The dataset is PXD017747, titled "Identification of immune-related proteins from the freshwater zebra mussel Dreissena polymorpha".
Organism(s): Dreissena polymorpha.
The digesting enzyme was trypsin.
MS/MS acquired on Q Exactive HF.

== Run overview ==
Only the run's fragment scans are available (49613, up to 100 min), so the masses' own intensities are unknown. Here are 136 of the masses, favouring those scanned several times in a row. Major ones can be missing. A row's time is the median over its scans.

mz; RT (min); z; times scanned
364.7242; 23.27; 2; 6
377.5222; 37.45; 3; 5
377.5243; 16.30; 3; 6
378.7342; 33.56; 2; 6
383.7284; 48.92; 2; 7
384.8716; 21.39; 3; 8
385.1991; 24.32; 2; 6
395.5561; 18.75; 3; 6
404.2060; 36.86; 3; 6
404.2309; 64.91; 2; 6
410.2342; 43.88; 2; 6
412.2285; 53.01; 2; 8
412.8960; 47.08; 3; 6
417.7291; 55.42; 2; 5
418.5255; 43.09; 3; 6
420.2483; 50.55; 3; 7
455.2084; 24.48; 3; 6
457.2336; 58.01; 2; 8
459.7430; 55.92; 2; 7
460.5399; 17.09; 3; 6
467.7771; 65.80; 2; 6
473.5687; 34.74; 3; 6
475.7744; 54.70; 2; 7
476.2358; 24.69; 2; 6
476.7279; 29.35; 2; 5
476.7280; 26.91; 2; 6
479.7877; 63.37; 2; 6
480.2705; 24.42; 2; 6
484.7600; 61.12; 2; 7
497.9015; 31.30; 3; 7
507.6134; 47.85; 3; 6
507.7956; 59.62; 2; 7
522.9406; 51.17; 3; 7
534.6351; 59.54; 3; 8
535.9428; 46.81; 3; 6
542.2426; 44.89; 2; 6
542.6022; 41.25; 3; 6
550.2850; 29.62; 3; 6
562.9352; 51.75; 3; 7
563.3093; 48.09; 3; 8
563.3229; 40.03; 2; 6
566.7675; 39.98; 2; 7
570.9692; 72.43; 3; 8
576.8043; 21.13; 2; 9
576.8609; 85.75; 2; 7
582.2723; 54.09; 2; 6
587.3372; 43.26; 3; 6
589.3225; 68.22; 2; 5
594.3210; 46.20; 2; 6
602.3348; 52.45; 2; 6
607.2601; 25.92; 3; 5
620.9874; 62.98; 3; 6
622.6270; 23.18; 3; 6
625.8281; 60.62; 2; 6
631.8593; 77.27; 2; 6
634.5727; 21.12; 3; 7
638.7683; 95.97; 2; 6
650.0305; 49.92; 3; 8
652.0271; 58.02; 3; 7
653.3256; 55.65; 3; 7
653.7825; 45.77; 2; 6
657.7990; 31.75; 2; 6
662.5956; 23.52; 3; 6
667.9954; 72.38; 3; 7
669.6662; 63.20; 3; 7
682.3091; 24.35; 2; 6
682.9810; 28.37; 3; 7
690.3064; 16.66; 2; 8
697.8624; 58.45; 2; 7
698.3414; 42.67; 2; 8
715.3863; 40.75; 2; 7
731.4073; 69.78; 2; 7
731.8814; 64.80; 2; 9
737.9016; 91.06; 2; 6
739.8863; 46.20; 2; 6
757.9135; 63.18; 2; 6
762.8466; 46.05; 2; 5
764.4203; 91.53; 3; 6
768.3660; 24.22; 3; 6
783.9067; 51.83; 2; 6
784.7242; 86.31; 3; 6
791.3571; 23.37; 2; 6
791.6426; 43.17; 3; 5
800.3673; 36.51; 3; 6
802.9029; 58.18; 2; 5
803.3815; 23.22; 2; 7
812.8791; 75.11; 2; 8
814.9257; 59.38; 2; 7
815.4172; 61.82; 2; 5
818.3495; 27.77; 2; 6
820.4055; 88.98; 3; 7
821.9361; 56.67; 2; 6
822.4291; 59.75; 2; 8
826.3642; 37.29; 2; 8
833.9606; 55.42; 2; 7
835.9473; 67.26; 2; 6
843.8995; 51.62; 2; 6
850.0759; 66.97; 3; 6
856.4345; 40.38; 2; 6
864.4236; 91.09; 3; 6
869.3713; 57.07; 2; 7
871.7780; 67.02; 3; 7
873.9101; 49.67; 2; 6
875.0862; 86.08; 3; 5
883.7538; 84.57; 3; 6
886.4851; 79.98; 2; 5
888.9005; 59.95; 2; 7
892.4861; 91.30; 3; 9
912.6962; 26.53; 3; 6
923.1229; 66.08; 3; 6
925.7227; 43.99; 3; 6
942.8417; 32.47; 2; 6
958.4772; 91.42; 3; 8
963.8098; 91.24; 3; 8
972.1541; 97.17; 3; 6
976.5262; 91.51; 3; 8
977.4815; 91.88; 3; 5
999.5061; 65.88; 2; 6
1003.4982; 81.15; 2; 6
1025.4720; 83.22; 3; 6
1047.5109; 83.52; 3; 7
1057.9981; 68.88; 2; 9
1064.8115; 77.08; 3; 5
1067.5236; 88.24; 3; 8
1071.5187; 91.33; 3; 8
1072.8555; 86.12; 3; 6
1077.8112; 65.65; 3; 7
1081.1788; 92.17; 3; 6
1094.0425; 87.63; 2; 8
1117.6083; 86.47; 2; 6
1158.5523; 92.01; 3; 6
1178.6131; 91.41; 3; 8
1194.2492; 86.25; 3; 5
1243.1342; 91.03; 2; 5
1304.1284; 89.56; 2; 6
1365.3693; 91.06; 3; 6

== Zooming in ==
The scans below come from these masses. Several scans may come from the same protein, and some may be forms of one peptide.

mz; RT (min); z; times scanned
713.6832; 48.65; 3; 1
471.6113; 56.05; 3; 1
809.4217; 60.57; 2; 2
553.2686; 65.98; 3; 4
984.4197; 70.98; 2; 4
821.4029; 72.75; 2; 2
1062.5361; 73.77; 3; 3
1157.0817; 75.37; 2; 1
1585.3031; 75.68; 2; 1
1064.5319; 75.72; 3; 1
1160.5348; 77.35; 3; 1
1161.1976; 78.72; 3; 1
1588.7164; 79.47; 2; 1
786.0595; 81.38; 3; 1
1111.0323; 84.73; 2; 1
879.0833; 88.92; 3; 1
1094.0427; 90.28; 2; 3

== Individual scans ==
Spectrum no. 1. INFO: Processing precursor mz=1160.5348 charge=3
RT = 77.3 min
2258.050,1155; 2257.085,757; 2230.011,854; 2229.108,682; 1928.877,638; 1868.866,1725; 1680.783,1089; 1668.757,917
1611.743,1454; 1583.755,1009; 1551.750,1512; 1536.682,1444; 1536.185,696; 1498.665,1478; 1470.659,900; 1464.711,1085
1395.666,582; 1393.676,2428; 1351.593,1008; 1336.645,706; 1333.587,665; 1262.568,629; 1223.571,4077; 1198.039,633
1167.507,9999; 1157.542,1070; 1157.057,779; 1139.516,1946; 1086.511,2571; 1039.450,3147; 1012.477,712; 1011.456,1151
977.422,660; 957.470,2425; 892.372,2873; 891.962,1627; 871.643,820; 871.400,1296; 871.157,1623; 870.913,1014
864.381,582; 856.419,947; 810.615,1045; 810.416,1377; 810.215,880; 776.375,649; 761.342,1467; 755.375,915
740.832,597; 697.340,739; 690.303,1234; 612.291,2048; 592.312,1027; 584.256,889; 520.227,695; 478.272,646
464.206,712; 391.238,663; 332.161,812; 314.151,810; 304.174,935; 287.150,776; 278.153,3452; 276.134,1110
Peak labels:
y2	278.153
y3	391.238
y4	478.272
y5	592.312
y6	755.375
y7	856.419
y8	957.470
y9	1086.511
y10	1223.571
y10^2+	612.291
y11	1336.645
y12	1393.676
y12^2+	697.340
y13	1464.711
y14	1551.750
y14^2+	776.375
y15	1680.783
y17	1868.866
y21^2+	1157.057
y25^2+	1395.666
b2	304.174
b3	464.206
b5	690.303
b6	761.342
b7	892.372
b8	1039.450
b8^2+	520.227
b9	1167.507
b9^2+	584.256
b11	1351.593
b12	1498.665
b13	1611.743
b14	1668.757
b2-NH3	287.150
b11-H2O	1333.587
b12-H2O^2+	740.832
b27-H2O^2+	1536.185
b27-NH3^2+	1536.682
a7	864.381
a8	1011.456
a9	1139.516
a12	1470.659
a13	1583.755
int(FQ)	276.134
int(PSF-H2O)	314.151
int(PSF)	332.161
Proposed peptide: FRC(+57.02)PEAMFQPSFLGMESAGIHETTYNSIMK (99%)
Protein: Actin (DPMN_090930, A0A9D4KZI6)

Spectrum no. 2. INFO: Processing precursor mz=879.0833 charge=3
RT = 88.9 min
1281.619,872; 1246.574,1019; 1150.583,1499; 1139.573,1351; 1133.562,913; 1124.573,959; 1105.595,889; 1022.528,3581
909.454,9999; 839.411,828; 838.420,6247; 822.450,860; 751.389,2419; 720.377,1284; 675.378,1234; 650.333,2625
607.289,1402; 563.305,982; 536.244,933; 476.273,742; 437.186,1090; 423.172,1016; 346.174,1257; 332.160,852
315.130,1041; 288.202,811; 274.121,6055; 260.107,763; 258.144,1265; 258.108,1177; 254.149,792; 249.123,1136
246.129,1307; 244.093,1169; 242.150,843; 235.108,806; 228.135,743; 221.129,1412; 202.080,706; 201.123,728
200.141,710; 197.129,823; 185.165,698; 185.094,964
Peak labels:
y4	476.273
y5	563.305
y6	650.333
y7	751.389
y8	838.420
y9	909.454
y10	1022.528
y11	1150.583
y12	1281.619
b2	274.121
b3	437.186
b4	536.244
b5	607.289
b6	720.377
y2-H2O	258.144
y11-NH3	1133.562
a2	246.129
int(SL)	201.123
int(QI)	242.150
int(DQ)	244.093
int(QE)	258.108
int(MQ)	260.107
int(C(+57.02)YV)	423.172
Proposed peptide: LC(+57.02)YVALDFDQEMQIASTSSSLEK (99%)
Protein: Actin (DPMN_090930, A0A9D4KZI6)

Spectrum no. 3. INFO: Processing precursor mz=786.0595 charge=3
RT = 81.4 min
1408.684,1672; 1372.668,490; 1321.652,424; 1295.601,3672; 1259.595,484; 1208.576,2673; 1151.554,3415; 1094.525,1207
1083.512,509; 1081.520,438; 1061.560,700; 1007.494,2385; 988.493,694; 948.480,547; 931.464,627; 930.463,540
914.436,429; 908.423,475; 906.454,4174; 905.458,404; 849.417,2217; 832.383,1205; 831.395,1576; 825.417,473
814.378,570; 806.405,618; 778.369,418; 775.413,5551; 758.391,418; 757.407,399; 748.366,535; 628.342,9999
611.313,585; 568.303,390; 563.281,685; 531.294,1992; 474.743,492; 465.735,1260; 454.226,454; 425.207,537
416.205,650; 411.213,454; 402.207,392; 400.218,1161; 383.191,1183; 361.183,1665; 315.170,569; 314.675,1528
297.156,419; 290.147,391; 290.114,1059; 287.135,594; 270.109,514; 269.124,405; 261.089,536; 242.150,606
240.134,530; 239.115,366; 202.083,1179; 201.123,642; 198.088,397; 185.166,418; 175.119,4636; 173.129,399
Peak labels:
y1	175.119
y2	290.147
y3	361.183
y5	531.294
y6	628.342
y6^2+	314.675
y7	775.413
y8	906.454
y9	1007.494
y10	1094.525
y11	1151.554
y12	1208.576
y13	1295.601
y14	1408.684
b2	287.135
b3	400.218
b4	563.281
b6	748.366
b7	849.417
b7^2+	425.207
b8	948.480
b8^2+	474.743
b9	1061.560
y6-NH3	611.313
y7-H2O	757.407
y7-NH3	758.391
b2-H2O	269.124
b2-NH3	270.109
b3-NH3	383.191
b7-H2O	831.395
b7-NH3	832.383
b7-H2O^2+	416.205
b8-H2O	930.463
b8-NH3	931.464
b8-H2O^2+	465.735
int(TV-CO)	173.129
int(TV)	201.123
int(SGG)	202.083
int(GIA)	242.150
Proposed peptide: (+43.01)-KDLYANTVLSGGSTMFPGIADR (80%); alternatively K(+43.01)DLYANTVLSGGSTMFPGIADR (5%)
Protein: Actin (DPMN_090930, A0A9D4KZI6)

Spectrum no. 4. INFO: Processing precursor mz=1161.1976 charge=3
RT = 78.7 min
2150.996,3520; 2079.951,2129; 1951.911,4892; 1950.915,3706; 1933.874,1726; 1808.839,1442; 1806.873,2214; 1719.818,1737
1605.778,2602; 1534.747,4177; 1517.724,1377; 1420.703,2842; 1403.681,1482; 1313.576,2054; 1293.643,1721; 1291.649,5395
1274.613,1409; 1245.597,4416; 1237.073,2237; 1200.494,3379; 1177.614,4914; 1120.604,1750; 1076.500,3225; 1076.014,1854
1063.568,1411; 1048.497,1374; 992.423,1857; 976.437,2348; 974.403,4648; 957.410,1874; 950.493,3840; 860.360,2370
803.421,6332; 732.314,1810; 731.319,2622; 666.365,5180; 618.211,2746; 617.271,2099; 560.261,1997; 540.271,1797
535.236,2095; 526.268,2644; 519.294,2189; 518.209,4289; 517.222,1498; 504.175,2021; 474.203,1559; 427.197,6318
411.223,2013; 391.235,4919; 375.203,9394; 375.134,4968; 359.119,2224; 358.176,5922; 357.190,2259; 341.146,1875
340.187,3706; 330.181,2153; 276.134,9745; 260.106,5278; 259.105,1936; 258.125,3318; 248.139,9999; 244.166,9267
Peak labels:
y8^2+	540.271
b9	1048.497
b12^2+	732.314
b17	2079.951
Proposed peptide: YPIEHGIVTNWDDMEKIWHHTFYNELR with a calcium ion in place of two protons (+37.947 Da); the site is not settled (35%)
Protein: Actin (DPMN_090930, A0A9D4KZI6), if the peptide is right

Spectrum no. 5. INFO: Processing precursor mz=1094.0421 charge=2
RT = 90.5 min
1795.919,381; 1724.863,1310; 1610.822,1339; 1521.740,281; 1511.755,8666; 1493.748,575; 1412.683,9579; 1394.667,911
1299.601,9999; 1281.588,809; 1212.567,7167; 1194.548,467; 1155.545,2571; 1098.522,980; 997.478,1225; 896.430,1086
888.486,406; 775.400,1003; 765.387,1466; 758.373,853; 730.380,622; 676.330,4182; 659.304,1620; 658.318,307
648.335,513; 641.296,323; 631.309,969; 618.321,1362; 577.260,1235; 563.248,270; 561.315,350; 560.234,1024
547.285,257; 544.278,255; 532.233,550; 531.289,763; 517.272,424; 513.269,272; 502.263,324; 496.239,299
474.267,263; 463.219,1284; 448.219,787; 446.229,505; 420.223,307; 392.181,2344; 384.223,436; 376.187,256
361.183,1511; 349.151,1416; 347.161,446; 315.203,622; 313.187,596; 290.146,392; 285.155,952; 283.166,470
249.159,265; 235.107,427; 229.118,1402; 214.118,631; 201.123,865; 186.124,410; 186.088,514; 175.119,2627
Peak labels:
y1	175.119
y2	290.146
y3	361.183
y4	474.267
y5	531.289
y6	618.321
y7	765.387
y8	896.430
y9	997.478
y10	1098.522
y11	1155.545
y12	1212.567
y13	1299.601
y14	1412.683
y15	1511.755
y16	1610.822
y17	1724.863
b2	229.118
b3	392.181
b4	463.219
b5	577.260
b6	676.330
b7	775.400
b8	888.486
y12-H2O	1194.548
y13-H2O	1281.588
y13-H2O^2+	641.296
y14-H2O	1394.667
y15-H2O	1493.748
b5-NH3	560.234
b6-H2O	658.318
b6-NH3	659.304
b7-NH3	758.373
a2	201.123
a6	648.335
int(AN)	186.088
int(NV-CO)	186.124
int(NV)	214.118
int(YA)	235.107
int(ANV)	285.155
int(NVV)	313.187
int(YAN)	349.151
int(ANVV)	384.223
int(YANV)	448.219
Proposed peptide: DLYANVVLSGGTTMFSGIADR (99%)
Protein: a variant or close relative of Actin (DPMN_090930, A0A9D4KZI6)

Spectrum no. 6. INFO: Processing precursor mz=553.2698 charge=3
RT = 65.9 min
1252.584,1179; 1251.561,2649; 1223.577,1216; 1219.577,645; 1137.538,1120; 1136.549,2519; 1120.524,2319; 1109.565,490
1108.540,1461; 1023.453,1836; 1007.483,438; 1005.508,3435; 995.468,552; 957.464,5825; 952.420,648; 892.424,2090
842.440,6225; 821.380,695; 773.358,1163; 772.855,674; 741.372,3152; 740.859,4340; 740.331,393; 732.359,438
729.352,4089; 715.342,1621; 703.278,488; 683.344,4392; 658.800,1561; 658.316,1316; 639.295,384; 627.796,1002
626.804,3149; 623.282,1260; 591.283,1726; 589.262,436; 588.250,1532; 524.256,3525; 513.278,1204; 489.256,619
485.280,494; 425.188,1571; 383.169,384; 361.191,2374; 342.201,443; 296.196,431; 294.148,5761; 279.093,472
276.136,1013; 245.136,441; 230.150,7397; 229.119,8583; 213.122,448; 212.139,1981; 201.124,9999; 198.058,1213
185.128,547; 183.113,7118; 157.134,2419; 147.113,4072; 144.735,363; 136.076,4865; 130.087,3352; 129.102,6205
Peak labels:
y1	147.113
y2	294.148
y3	425.188
y4	588.250
y5	703.278
y10^2+	623.282
y11^2+	658.800
y12^2+	715.342
y13^2+	772.855
b2	229.119
b3	342.201
y1-H2O	129.102
y1-NH3	130.087
y2-CH4SO	230.150
y2-H2O	276.136
y3-CH4SO	361.191
y4-CH4SO	524.256
y6-CH4SO	740.331
y10-CH4SO^2+	591.283
y11-CH4SO^2+	626.804
y12-CH4SO^2+	683.344
y13-CH4SO^2+	740.859
a2	201.124
immonium Y	136.076
y13^2+ isotope	773.358
Proposed peptide: LDLAGRDLTDYMM(+15.99)K (98%)
Protein: Actin (DPMN_090930, A0A9D4KZI6)

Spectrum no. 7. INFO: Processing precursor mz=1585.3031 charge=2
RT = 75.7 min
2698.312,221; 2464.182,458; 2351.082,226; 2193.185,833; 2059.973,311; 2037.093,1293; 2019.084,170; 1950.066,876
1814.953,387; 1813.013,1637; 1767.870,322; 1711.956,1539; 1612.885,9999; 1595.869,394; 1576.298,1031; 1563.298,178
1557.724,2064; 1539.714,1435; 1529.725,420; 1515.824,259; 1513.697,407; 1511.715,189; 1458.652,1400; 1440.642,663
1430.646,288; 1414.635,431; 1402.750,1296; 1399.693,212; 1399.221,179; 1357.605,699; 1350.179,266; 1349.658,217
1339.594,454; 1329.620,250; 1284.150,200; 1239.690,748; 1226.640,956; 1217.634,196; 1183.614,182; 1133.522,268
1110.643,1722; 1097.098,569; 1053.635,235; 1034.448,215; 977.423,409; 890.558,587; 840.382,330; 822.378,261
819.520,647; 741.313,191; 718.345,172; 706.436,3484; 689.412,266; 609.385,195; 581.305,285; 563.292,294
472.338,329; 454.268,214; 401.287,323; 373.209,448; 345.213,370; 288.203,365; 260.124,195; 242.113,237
Peak labels:
y2	288.203
y3	401.287
y5	609.385
y6	706.436
y7	819.520
y8	890.558
y10	1110.643
y11	1239.690
y12	1402.750
y13	1515.824
y14	1612.885
y15	1711.956
y16	1813.013
y17	1950.066
y18	2037.093
y20	2193.185
y20^2+	1097.098
y23^2+	1226.640
y24^2+	1284.150
b3	260.124
b4	373.209
b7	718.345
b10	977.423
b11	1034.448
b12	1133.522
b14	1357.605
b15	1458.652
b16	1557.724
b18	1767.870
b20	2059.973
b23	2351.082
b24	2464.182
b26	2698.312
b26^2+	1349.658
y6-NH3	689.412
y14-NH3	1595.869
y18-H2O	2019.084
y23-H2O^2+	1217.634
b3-H2O	242.113
b5-H2O	454.268
b14-H2O	1339.594
b15-H2O	1440.642
b16-H2O	1539.714
a4	345.213
a14	1329.620
a16	1529.725
parent-H2O^2+	1576.298
Proposed peptide: TTGIVMDSGDGVSHTVPIYEGYALPHAILR (99%)
Protein: Actin (DPMN_090930, A0A9D4KZI6)

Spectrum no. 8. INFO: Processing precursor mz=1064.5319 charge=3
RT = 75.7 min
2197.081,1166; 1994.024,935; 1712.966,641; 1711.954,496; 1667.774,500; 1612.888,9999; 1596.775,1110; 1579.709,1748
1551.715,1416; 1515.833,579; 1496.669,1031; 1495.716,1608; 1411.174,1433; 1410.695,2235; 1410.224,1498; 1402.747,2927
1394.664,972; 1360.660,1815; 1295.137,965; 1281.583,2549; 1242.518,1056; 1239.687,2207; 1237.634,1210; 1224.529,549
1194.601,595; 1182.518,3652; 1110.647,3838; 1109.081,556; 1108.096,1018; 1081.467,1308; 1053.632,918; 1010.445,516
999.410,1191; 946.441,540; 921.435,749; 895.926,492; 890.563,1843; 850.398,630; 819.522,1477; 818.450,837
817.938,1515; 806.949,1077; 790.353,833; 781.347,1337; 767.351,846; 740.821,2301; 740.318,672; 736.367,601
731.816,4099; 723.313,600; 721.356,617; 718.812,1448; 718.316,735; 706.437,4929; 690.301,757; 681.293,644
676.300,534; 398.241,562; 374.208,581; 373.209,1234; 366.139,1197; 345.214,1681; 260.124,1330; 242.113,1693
Compared with scan 7, the neutral mass is about 21.98 Da heavier. Recurring here: scan 7's y7, y8, y10, y11, y12, y13, y14 and y15. Moved by the same mass, divided by the ion's charge: scan 7's b10 to 999.410, b16 to 1579.709, y23^2+ to 1237.634, y24^2+ to 1295.137.
Peak labels:
y6	706.437
y7	819.522
y8	890.563
y9	1053.632
y10	1110.647
y11	1239.687
y12	1402.747
y13	1515.833
y14	1612.888
y14^2+	806.949
y15	1711.954
y23^2+	1237.634
y24^2+	1295.137
b3	260.124
b4	373.209
b10	999.410
b13	1242.518
b14^2+	690.301
b15^2+	740.821
b16	1579.709
b16^2+	790.353
y6-NH3^2+	345.214
b3-H2O	242.113
b13-H2O	1224.529
b14-H2O^2+	681.293
b15-H2O^2+	731.816
b16-H2O^2+	781.347
a16	1551.715
int(PIY)	374.208
y15 isotope	1712.966
Proposed peptide: TTGIVMDSGDGVSHTVPIYEGYALPHAILR with a sodium ion in place of a proton (+21.982 Da); the site is not settled (90%)
Protein: Actin (DPMN_090930, A0A9D4KZI6)

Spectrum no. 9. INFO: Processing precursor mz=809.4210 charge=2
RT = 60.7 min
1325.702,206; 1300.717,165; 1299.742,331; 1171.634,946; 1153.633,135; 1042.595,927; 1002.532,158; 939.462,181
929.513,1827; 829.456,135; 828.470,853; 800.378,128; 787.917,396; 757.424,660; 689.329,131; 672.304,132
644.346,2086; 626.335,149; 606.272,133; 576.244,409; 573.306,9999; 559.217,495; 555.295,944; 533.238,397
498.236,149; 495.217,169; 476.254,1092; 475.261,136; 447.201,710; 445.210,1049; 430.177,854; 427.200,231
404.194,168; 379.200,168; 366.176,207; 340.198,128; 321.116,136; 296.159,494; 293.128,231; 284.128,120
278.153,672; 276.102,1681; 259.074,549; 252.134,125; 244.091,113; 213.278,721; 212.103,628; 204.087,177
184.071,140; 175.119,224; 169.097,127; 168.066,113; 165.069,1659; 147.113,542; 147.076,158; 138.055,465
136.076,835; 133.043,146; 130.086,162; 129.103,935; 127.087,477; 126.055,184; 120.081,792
Peak labels:
y1	147.113
y2	278.153
y3	379.200
y4	476.254
y5	573.306
y6	644.346
y7	757.424
y8	828.470
y9	929.513
y10	1042.595
y11	1171.634
b2	276.102
b3	447.201
b4	576.244
b5	689.329
y1-H2O	129.103
y1-NH3	130.086
y5-H2O	555.295
y6-H2O	626.335
y11-H2O	1153.633
y12-NH3	1325.702
b2-CH4SO	212.103
b2-NH3	259.074
b3-NH3	430.177
b4-NH3	559.217
b5-NH3	672.304
int(AP)	169.097
int(PPT)	296.159
int(PPTM)	427.200
Proposed peptide: M(+15.99)QK(+43.01)EITALAPPTMK (90%)
Protein: Actin (DPMN_090930, A0A9D4KZI6)

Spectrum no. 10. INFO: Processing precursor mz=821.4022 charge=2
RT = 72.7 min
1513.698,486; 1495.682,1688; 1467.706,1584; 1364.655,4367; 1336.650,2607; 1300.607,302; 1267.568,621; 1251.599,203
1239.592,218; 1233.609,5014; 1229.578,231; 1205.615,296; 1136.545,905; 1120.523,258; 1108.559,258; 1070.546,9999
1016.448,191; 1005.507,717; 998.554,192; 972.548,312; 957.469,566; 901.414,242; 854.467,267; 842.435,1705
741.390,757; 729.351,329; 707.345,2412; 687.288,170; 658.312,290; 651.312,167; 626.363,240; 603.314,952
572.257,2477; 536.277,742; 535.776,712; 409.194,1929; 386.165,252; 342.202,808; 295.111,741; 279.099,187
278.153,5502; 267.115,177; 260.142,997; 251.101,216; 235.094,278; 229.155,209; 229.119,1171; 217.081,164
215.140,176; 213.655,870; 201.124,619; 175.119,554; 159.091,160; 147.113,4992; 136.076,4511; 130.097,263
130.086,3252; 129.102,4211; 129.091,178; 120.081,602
Against scan 6, this peptide measures about 16.00 Da lighter. Recurring here: scan 6's b2, b3 and y1. Moved by the same mass, divided by the ion's charge: scan 6's y2 to 278.153, y3 to 409.194, y4 to 572.257, y5 to 687.288, y12^2+ to 707.345.
Peak labels:
y1	147.113
y2	278.153
y3	409.194
y4	572.257
y5	687.288
y7	901.414
y8	1016.448
y10	1229.578
y11	1300.607
y12^2+	707.345
b2	229.119
b3	342.202
b6	626.363
b7	741.390
b8	854.467
b10	1070.546
b10^2+	535.776
b11	1233.609
b12	1364.655
b13	1495.682
y1-H2O	129.102
y1-NH3	130.086
y2-H2O	260.142
a2	201.124
a11	1205.615
a12	1336.650
int(LT)	215.140
int(TD)	217.081
int(DY-CO)	251.101
int(YM-CO)	267.115
int(DY)	279.099
int(YM)	295.111
immonium Y	136.076
b10^2+ isotope	536.277
Proposed peptide: LDLAGRDLTDYMMK (99%)
Protein: Actin (DPMN_090930, A0A9D4KZI6)

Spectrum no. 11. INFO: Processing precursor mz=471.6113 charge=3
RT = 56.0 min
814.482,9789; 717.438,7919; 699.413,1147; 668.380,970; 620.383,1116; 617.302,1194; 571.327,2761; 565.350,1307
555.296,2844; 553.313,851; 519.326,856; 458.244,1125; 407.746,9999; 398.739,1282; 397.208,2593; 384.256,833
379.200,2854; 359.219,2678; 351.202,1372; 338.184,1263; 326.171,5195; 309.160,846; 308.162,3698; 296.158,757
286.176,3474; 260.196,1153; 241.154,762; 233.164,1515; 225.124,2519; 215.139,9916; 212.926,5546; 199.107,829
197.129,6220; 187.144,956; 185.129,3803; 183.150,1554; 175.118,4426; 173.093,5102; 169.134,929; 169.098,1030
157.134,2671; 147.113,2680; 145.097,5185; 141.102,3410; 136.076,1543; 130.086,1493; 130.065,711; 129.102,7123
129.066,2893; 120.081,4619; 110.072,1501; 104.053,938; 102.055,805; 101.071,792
Peak labels:
y1	147.113
y2	260.196
y4	519.326
y5	620.383
y6	717.438
y6^2+	359.219
y7	814.482
y7^2+	407.746
y1-H2O	129.102
y1-NH3	130.086
y6-H2O	699.413
y7-H2O^2+	398.739
b2-H2O	225.124
b3-H2O	326.171
b4-H2O	397.208
a1	102.055
a2	215.139
int(AP-CO)	141.102
int(TA-CO)	145.097
int(AL-CO)	157.134
int(AP)	169.098
int(TA)	173.093
int(AL)	185.129
int(PT)	199.107
int(ITA)	286.176
int(PPT)	296.158
int(PTMK)	458.244
int(PPTMK)	555.296
int(PTMKI)	571.327
int(PPTMKI)	668.380
immonium M	104.053
Proposed peptide: EITALAPPTMKIK (99%)
Protein: Actin (DPMN_090930, A0A9D4KZI6)

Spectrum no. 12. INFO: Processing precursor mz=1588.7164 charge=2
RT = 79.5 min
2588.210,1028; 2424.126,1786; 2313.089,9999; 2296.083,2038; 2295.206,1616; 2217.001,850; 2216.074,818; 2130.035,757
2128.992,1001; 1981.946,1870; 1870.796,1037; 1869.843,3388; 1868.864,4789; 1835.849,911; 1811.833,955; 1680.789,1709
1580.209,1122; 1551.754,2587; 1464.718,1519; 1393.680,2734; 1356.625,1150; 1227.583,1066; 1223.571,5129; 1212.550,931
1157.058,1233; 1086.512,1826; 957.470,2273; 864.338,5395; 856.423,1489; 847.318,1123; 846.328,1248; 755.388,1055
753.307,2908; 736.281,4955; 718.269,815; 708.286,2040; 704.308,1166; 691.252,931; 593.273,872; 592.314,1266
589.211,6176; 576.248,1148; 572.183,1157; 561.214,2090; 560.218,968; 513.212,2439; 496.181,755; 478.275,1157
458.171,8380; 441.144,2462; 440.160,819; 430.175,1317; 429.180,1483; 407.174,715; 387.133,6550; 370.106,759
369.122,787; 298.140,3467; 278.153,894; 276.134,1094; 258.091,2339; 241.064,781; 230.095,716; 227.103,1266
Compared with scan 1, the neutral mass is about 303.16 Da lighter. The peaks in common include that scan's y9, y10, y12, y13, y14, y15, y17 and y21^2+. Shifted by that mass: scan 1's b5 to 387.133 (b3 here), b6 to 458.171 (b4 here), b7 to 589.211 (b5 here), b8 to 736.281 (b6 here), b9 to 864.338 (b7 here).
Peak labels:
y2	278.153
y4	478.275
y5	592.314
y7	856.423
y8	957.470
y9	1086.512
y10	1223.571
y12	1393.680
y13	1464.718
y14	1551.754
y15	1680.789
y16	1811.833
y17	1868.864
y18	1981.946
y19	2128.992
y21	2313.089
y21^2+	1157.058
y23	2588.210
b2	258.091
b3	387.133
b4	458.171
b5	589.211
b6	736.281
b7	864.338
y21-NH3	2296.083
y22-NH3	2424.126
b3-H2O	369.122
b4-H2O	440.160
b6-H2O	718.269
b7-H2O	846.328
b7-NH3	847.318
a2	230.095
a4	430.175
a5	561.214
a6	708.286
parent-NH3^2+	1580.209
int(PE)	227.103
int(FQ)	276.134
int(PEA)	298.140
int(MFQ)	407.174
int(PEAM)	429.180
int(PEAMF)	576.248
int(PEAMFQ)	704.308
Proposed peptide: C(+57.02)PEAMFQPSFLGMESAGIHETTYNSIMK (99%)
Protein: Actin (DPMN_090930, A0A9D4KZI6)

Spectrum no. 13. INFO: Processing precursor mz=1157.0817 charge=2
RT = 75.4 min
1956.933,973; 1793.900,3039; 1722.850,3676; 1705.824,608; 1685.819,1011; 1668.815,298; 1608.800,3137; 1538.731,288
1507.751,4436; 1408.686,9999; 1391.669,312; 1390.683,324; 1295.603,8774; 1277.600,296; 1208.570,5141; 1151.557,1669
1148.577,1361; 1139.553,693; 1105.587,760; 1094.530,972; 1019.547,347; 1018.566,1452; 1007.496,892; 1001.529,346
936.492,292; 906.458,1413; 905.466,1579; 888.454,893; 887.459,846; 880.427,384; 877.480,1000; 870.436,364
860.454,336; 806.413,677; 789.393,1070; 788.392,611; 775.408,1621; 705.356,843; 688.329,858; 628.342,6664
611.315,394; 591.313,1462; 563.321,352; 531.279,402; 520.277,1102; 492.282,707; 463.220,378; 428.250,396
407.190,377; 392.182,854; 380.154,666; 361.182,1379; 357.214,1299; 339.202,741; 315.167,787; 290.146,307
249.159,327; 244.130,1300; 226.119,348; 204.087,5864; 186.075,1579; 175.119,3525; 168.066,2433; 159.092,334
Peak labels:
y1	175.119
y2	290.146
y3	361.182
y6	628.342
y7	775.408
y8	906.458
y9	1007.496
y10	1094.530
y11	1151.557
y12	1208.570
y13	1295.603
y14	1408.686
y15	1507.751
y16	1608.800
y17	1722.850
y18	1793.900
y19	1956.933
b2	244.130
b3	357.214
b4	520.277
b5	591.313
b6	705.356
b7	806.413
b8	905.466
b9	1018.566
b10	1105.587
b15	1538.731
b16	1685.819
y6-NH3	611.315
y13-H2O	1277.600
y14-NH3	1391.669
y17-NH3	1705.824
b2-H2O	226.119
b3-H2O	339.202
b6-NH3	688.329
b7-H2O	788.392
b8-H2O	887.459
b8-NH3	888.454
b9-NH3	1001.529
b14-NH3	1390.683
b16-NH3	1668.815
a4	492.282
a5	563.321
a8	877.480
parent-NH3^2+	1148.577
int(NTV)	315.167
int(DLY)	392.182
int(NTVL)	428.250
int(DLYA)	463.220
Proposed peptide: KDLYANTVLSGGSTMFPGIADR (99%)
Protein: Actin (DPMN_090930, A0A9D4KZI6)

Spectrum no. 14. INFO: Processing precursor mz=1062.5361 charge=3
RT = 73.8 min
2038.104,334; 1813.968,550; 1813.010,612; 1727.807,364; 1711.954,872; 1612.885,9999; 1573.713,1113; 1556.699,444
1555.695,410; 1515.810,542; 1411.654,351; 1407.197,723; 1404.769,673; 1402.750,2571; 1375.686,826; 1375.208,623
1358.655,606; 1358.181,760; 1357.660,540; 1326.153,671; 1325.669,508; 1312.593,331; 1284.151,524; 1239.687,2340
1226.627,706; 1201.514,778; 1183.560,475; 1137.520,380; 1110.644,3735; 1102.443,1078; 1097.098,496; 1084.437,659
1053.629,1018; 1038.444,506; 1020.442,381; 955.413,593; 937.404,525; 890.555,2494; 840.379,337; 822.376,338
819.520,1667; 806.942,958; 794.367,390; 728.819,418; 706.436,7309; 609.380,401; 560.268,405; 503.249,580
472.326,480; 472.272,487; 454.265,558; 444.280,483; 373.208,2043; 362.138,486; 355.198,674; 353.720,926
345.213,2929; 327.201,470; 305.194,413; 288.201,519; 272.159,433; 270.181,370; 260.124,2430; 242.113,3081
Compared with scan 7, this peptide measures about 15.99 Da heavier. The peaks in common include scan 7's y12, y13, y14, y15, y16, y20^2+, y23^2+ and y24^2+. Moved by the same mass, divided by the ion's charge: that scan's b16 to 1573.713, b26^2+ to 1357.660.
Peak labels:
y2	288.201
y4	472.326
y5	609.380
y5^2+	305.194
y6	706.436
y6^2+	353.720
y7	819.520
y8	890.555
y9	1053.629
y10	1110.644
y11	1239.687
y12	1402.750
y13	1515.810
y14	1612.885
y14^2+	806.942
y15	1711.954
y16	1813.010
y20^2+	1097.098
y23^2+	1226.627
y24^2+	1284.151
y26^2+	1407.197
b3	260.124
b4	373.208
b5	472.272
b16	1573.713
b26^2+	1357.660
y6-NH3^2+	345.213
y26-CH4SO^2+	1375.208
b3-H2O	242.113
b4-H2O	355.198
b5-H2O	454.265
b15-H2O^2+	728.819
b16-H2O	1555.695
a5	444.280
int(GIV)	270.181
int(TGI)	272.159
int(VM(+15.99)D)	362.138
int(PIYE)	503.249
int(PIYEG)	560.268
b16-H2O isotope	1556.699
Proposed peptide: TTGIVM(+15.99)DSGDGVSHTVPIYEGYALPHAILR (99%)
Protein: Actin (DPMN_090930, A0A9D4KZI6)

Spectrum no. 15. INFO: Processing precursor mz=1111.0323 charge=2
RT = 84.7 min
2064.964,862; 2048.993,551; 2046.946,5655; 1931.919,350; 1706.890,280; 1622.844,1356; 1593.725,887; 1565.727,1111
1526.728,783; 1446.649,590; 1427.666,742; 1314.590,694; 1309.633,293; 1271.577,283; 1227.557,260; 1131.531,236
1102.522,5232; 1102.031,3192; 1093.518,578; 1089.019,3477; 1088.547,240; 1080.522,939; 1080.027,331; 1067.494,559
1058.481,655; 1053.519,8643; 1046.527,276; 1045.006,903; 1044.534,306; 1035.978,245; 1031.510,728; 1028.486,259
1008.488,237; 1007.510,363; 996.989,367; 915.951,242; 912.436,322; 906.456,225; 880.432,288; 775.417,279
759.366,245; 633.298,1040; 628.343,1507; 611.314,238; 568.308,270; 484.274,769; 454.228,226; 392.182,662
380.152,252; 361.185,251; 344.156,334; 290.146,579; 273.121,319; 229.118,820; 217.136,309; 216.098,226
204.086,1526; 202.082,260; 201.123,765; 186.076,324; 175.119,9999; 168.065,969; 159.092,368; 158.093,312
Peak labels: no assignments
Proposed peptide: no confident match

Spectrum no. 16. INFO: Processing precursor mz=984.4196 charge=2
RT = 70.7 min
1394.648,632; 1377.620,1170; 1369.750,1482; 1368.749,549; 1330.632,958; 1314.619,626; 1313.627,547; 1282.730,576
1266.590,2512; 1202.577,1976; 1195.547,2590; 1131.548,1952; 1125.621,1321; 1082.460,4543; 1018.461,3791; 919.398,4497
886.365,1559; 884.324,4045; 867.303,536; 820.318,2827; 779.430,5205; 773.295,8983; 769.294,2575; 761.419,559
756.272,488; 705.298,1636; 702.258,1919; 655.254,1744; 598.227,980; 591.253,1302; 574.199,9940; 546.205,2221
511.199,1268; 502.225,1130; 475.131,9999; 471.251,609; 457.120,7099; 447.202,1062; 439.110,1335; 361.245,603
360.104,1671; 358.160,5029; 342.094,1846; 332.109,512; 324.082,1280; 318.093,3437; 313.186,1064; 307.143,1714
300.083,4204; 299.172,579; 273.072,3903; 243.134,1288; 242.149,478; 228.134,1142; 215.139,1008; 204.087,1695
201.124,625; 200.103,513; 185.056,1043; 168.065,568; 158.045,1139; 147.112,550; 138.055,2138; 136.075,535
Peak labels:
y1	147.112
y2	307.143
y4	511.199
y5	598.227
y6	655.254
y7	769.294
y8	884.324
y10	1082.460
y11	1195.547
y12	1266.590
y13	1394.648
b1	158.045
b2	273.072
b3	360.104
b4	475.131
b5	574.199
b6	702.258
b7	773.295
y4-CH4SO	447.202
y6-CH4SO	591.253
y7-CH4SO	705.298
y8-NH3	867.303
y9-CH4SO	919.398
y10-CH4SO	1018.461
y11-CH4SO	1131.548
y12-CH4SO	1202.577
y13-NH3	1377.620
b3-H2O	342.094
b4-H2O	457.120
b7-NH3	756.272
a3	332.109
a5	546.205
int(QA)	200.103
int(VQ)	228.134
int(VQA)	299.172
int(DSD-H2O)	300.083
int(QAL)	313.186
int(DSD)	318.093
Proposed peptide: (+42.01)-DDSDVQALVVDNGSGM(+15.99)C(+57.02)K (99%)
Protein: Actin (DPMN_090930, A0A9D4KZI6)

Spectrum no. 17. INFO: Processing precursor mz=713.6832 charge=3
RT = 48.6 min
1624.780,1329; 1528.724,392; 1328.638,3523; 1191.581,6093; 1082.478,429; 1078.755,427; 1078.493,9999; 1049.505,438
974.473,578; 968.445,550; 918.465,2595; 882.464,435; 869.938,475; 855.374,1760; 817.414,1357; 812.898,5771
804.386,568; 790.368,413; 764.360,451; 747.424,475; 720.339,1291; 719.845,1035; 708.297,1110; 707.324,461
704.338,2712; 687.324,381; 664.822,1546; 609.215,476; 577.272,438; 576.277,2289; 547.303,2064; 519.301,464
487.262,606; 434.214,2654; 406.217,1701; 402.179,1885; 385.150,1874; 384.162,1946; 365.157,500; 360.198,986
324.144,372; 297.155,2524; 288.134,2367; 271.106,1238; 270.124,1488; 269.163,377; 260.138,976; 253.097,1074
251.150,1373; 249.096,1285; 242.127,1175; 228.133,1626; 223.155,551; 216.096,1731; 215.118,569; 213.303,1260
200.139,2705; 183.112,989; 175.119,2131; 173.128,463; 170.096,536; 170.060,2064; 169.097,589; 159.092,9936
Peak labels:
y1	175.119
y3	360.198
y5	576.277
y6	704.338
y7	817.414
y8	918.465
y9	1078.493
y10	1191.581
y11	1328.638
y11^2+	664.822
y13^2+	764.360
y14	1624.780
y14^2+	812.898
b2	288.134
b3	402.179
y12-H2O^2+	719.845
y12-NH3^2+	720.339
y14-NH3^2+	804.386
b2-H2O	270.124
b3-H2O	384.162
b3-NH3	385.150
a2	260.138
int(PA)	169.097
int(NI-CO)	200.139
int(TN)	216.096
int(HI-CO)	223.155
int(NI)	228.133
int(HI)	251.150
int(PAQ)	297.155
int(PAQH)	434.214
int(PAQHI)	547.303
int(PAQHIC(+57.02))	707.324
immonium W	159.092
Proposed peptide: WTNIPAQHIC(+57.02)TIQSENAR (99%)
Protein: P/Homo B domain-containing protein (DPMN_111479, A0A9D4KDZ7)

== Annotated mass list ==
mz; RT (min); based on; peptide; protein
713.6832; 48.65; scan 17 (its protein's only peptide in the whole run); WTNIPAQHIC(+57.02)TIQSENAR; P/Homo B domain-containing protein (A0A9D4KDZ7) (rests on one peptide)
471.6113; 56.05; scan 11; EITALAPPTMKIK; Actin (A0A9D4KZI6)
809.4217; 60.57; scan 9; M(+15.99)QK(+43.01)EITALAPPTMK; Actin (A0A9D4KZI6)
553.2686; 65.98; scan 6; LDLAGRDLTDYMM(+15.99)K; Actin (A0A9D4KZI6)
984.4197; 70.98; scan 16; (+42.01)-DDSDVQALVVDNGSGM(+15.99)C(+57.02)K; Actin (A0A9D4KZI6)
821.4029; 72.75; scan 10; LDLAGRDLTDYMMK; Actin (A0A9D4KZI6)
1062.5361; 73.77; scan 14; TTGIVM(+15.99)DSGDGVSHTVPIYEGYALPHAILR; Actin (A0A9D4KZI6)
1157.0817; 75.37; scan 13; KDLYANTVLSGGSTMFPGIADR; Actin (A0A9D4KZI6)
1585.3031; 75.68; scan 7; TTGIVMDSGDGVSHTVPIYEGYALPHAILR; Actin (A0A9D4KZI6)
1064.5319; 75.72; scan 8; TTGIVMDSGDGVSHTVPIYEGYALPHAILR + a sodium ion in place of a proton (+21.982 Da) (site open); Actin (A0A9D4KZI6)
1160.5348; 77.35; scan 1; FRC(+57.02)PEAMFQPSFLGMESAGIHETTYNSIMK; Actin (A0A9D4KZI6)
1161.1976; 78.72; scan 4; YPIEHGIVTNWDDMEKIWHHTFYNELR, carrying a calcium ion in place of two protons (+37.947 Da) at an undetermined site (only a guess); Actin (A0A9D4KZI6), if the peptide is right
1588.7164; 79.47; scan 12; C(+57.02)PEAMFQPSFLGMESAGIHETTYNSIMK; Actin (A0A9D4KZI6)
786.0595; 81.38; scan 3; (+43.01)-KDLYANTVLSGGSTMFPGIADR (site uncertain); Actin (A0A9D4KZI6)
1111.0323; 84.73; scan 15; unlabelled; -
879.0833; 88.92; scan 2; LC(+57.02)YVALDFDQEMQIASTSSSLEK; Actin (A0A9D4KZI6)
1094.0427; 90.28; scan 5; DLYANVVLSGGTTMFSGIADR; a variant or close relative of Actin (A0A9D4KZI6)

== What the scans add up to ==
- Scans 1, 2, 3, 5, 6, 7, 8, 9, 10, 11, 12, 13, 14 and 16: 10 peptides of Actin (DPMN_090930, A0A9D4KZI6) or of its close relatives. Scan 4 may belong here too.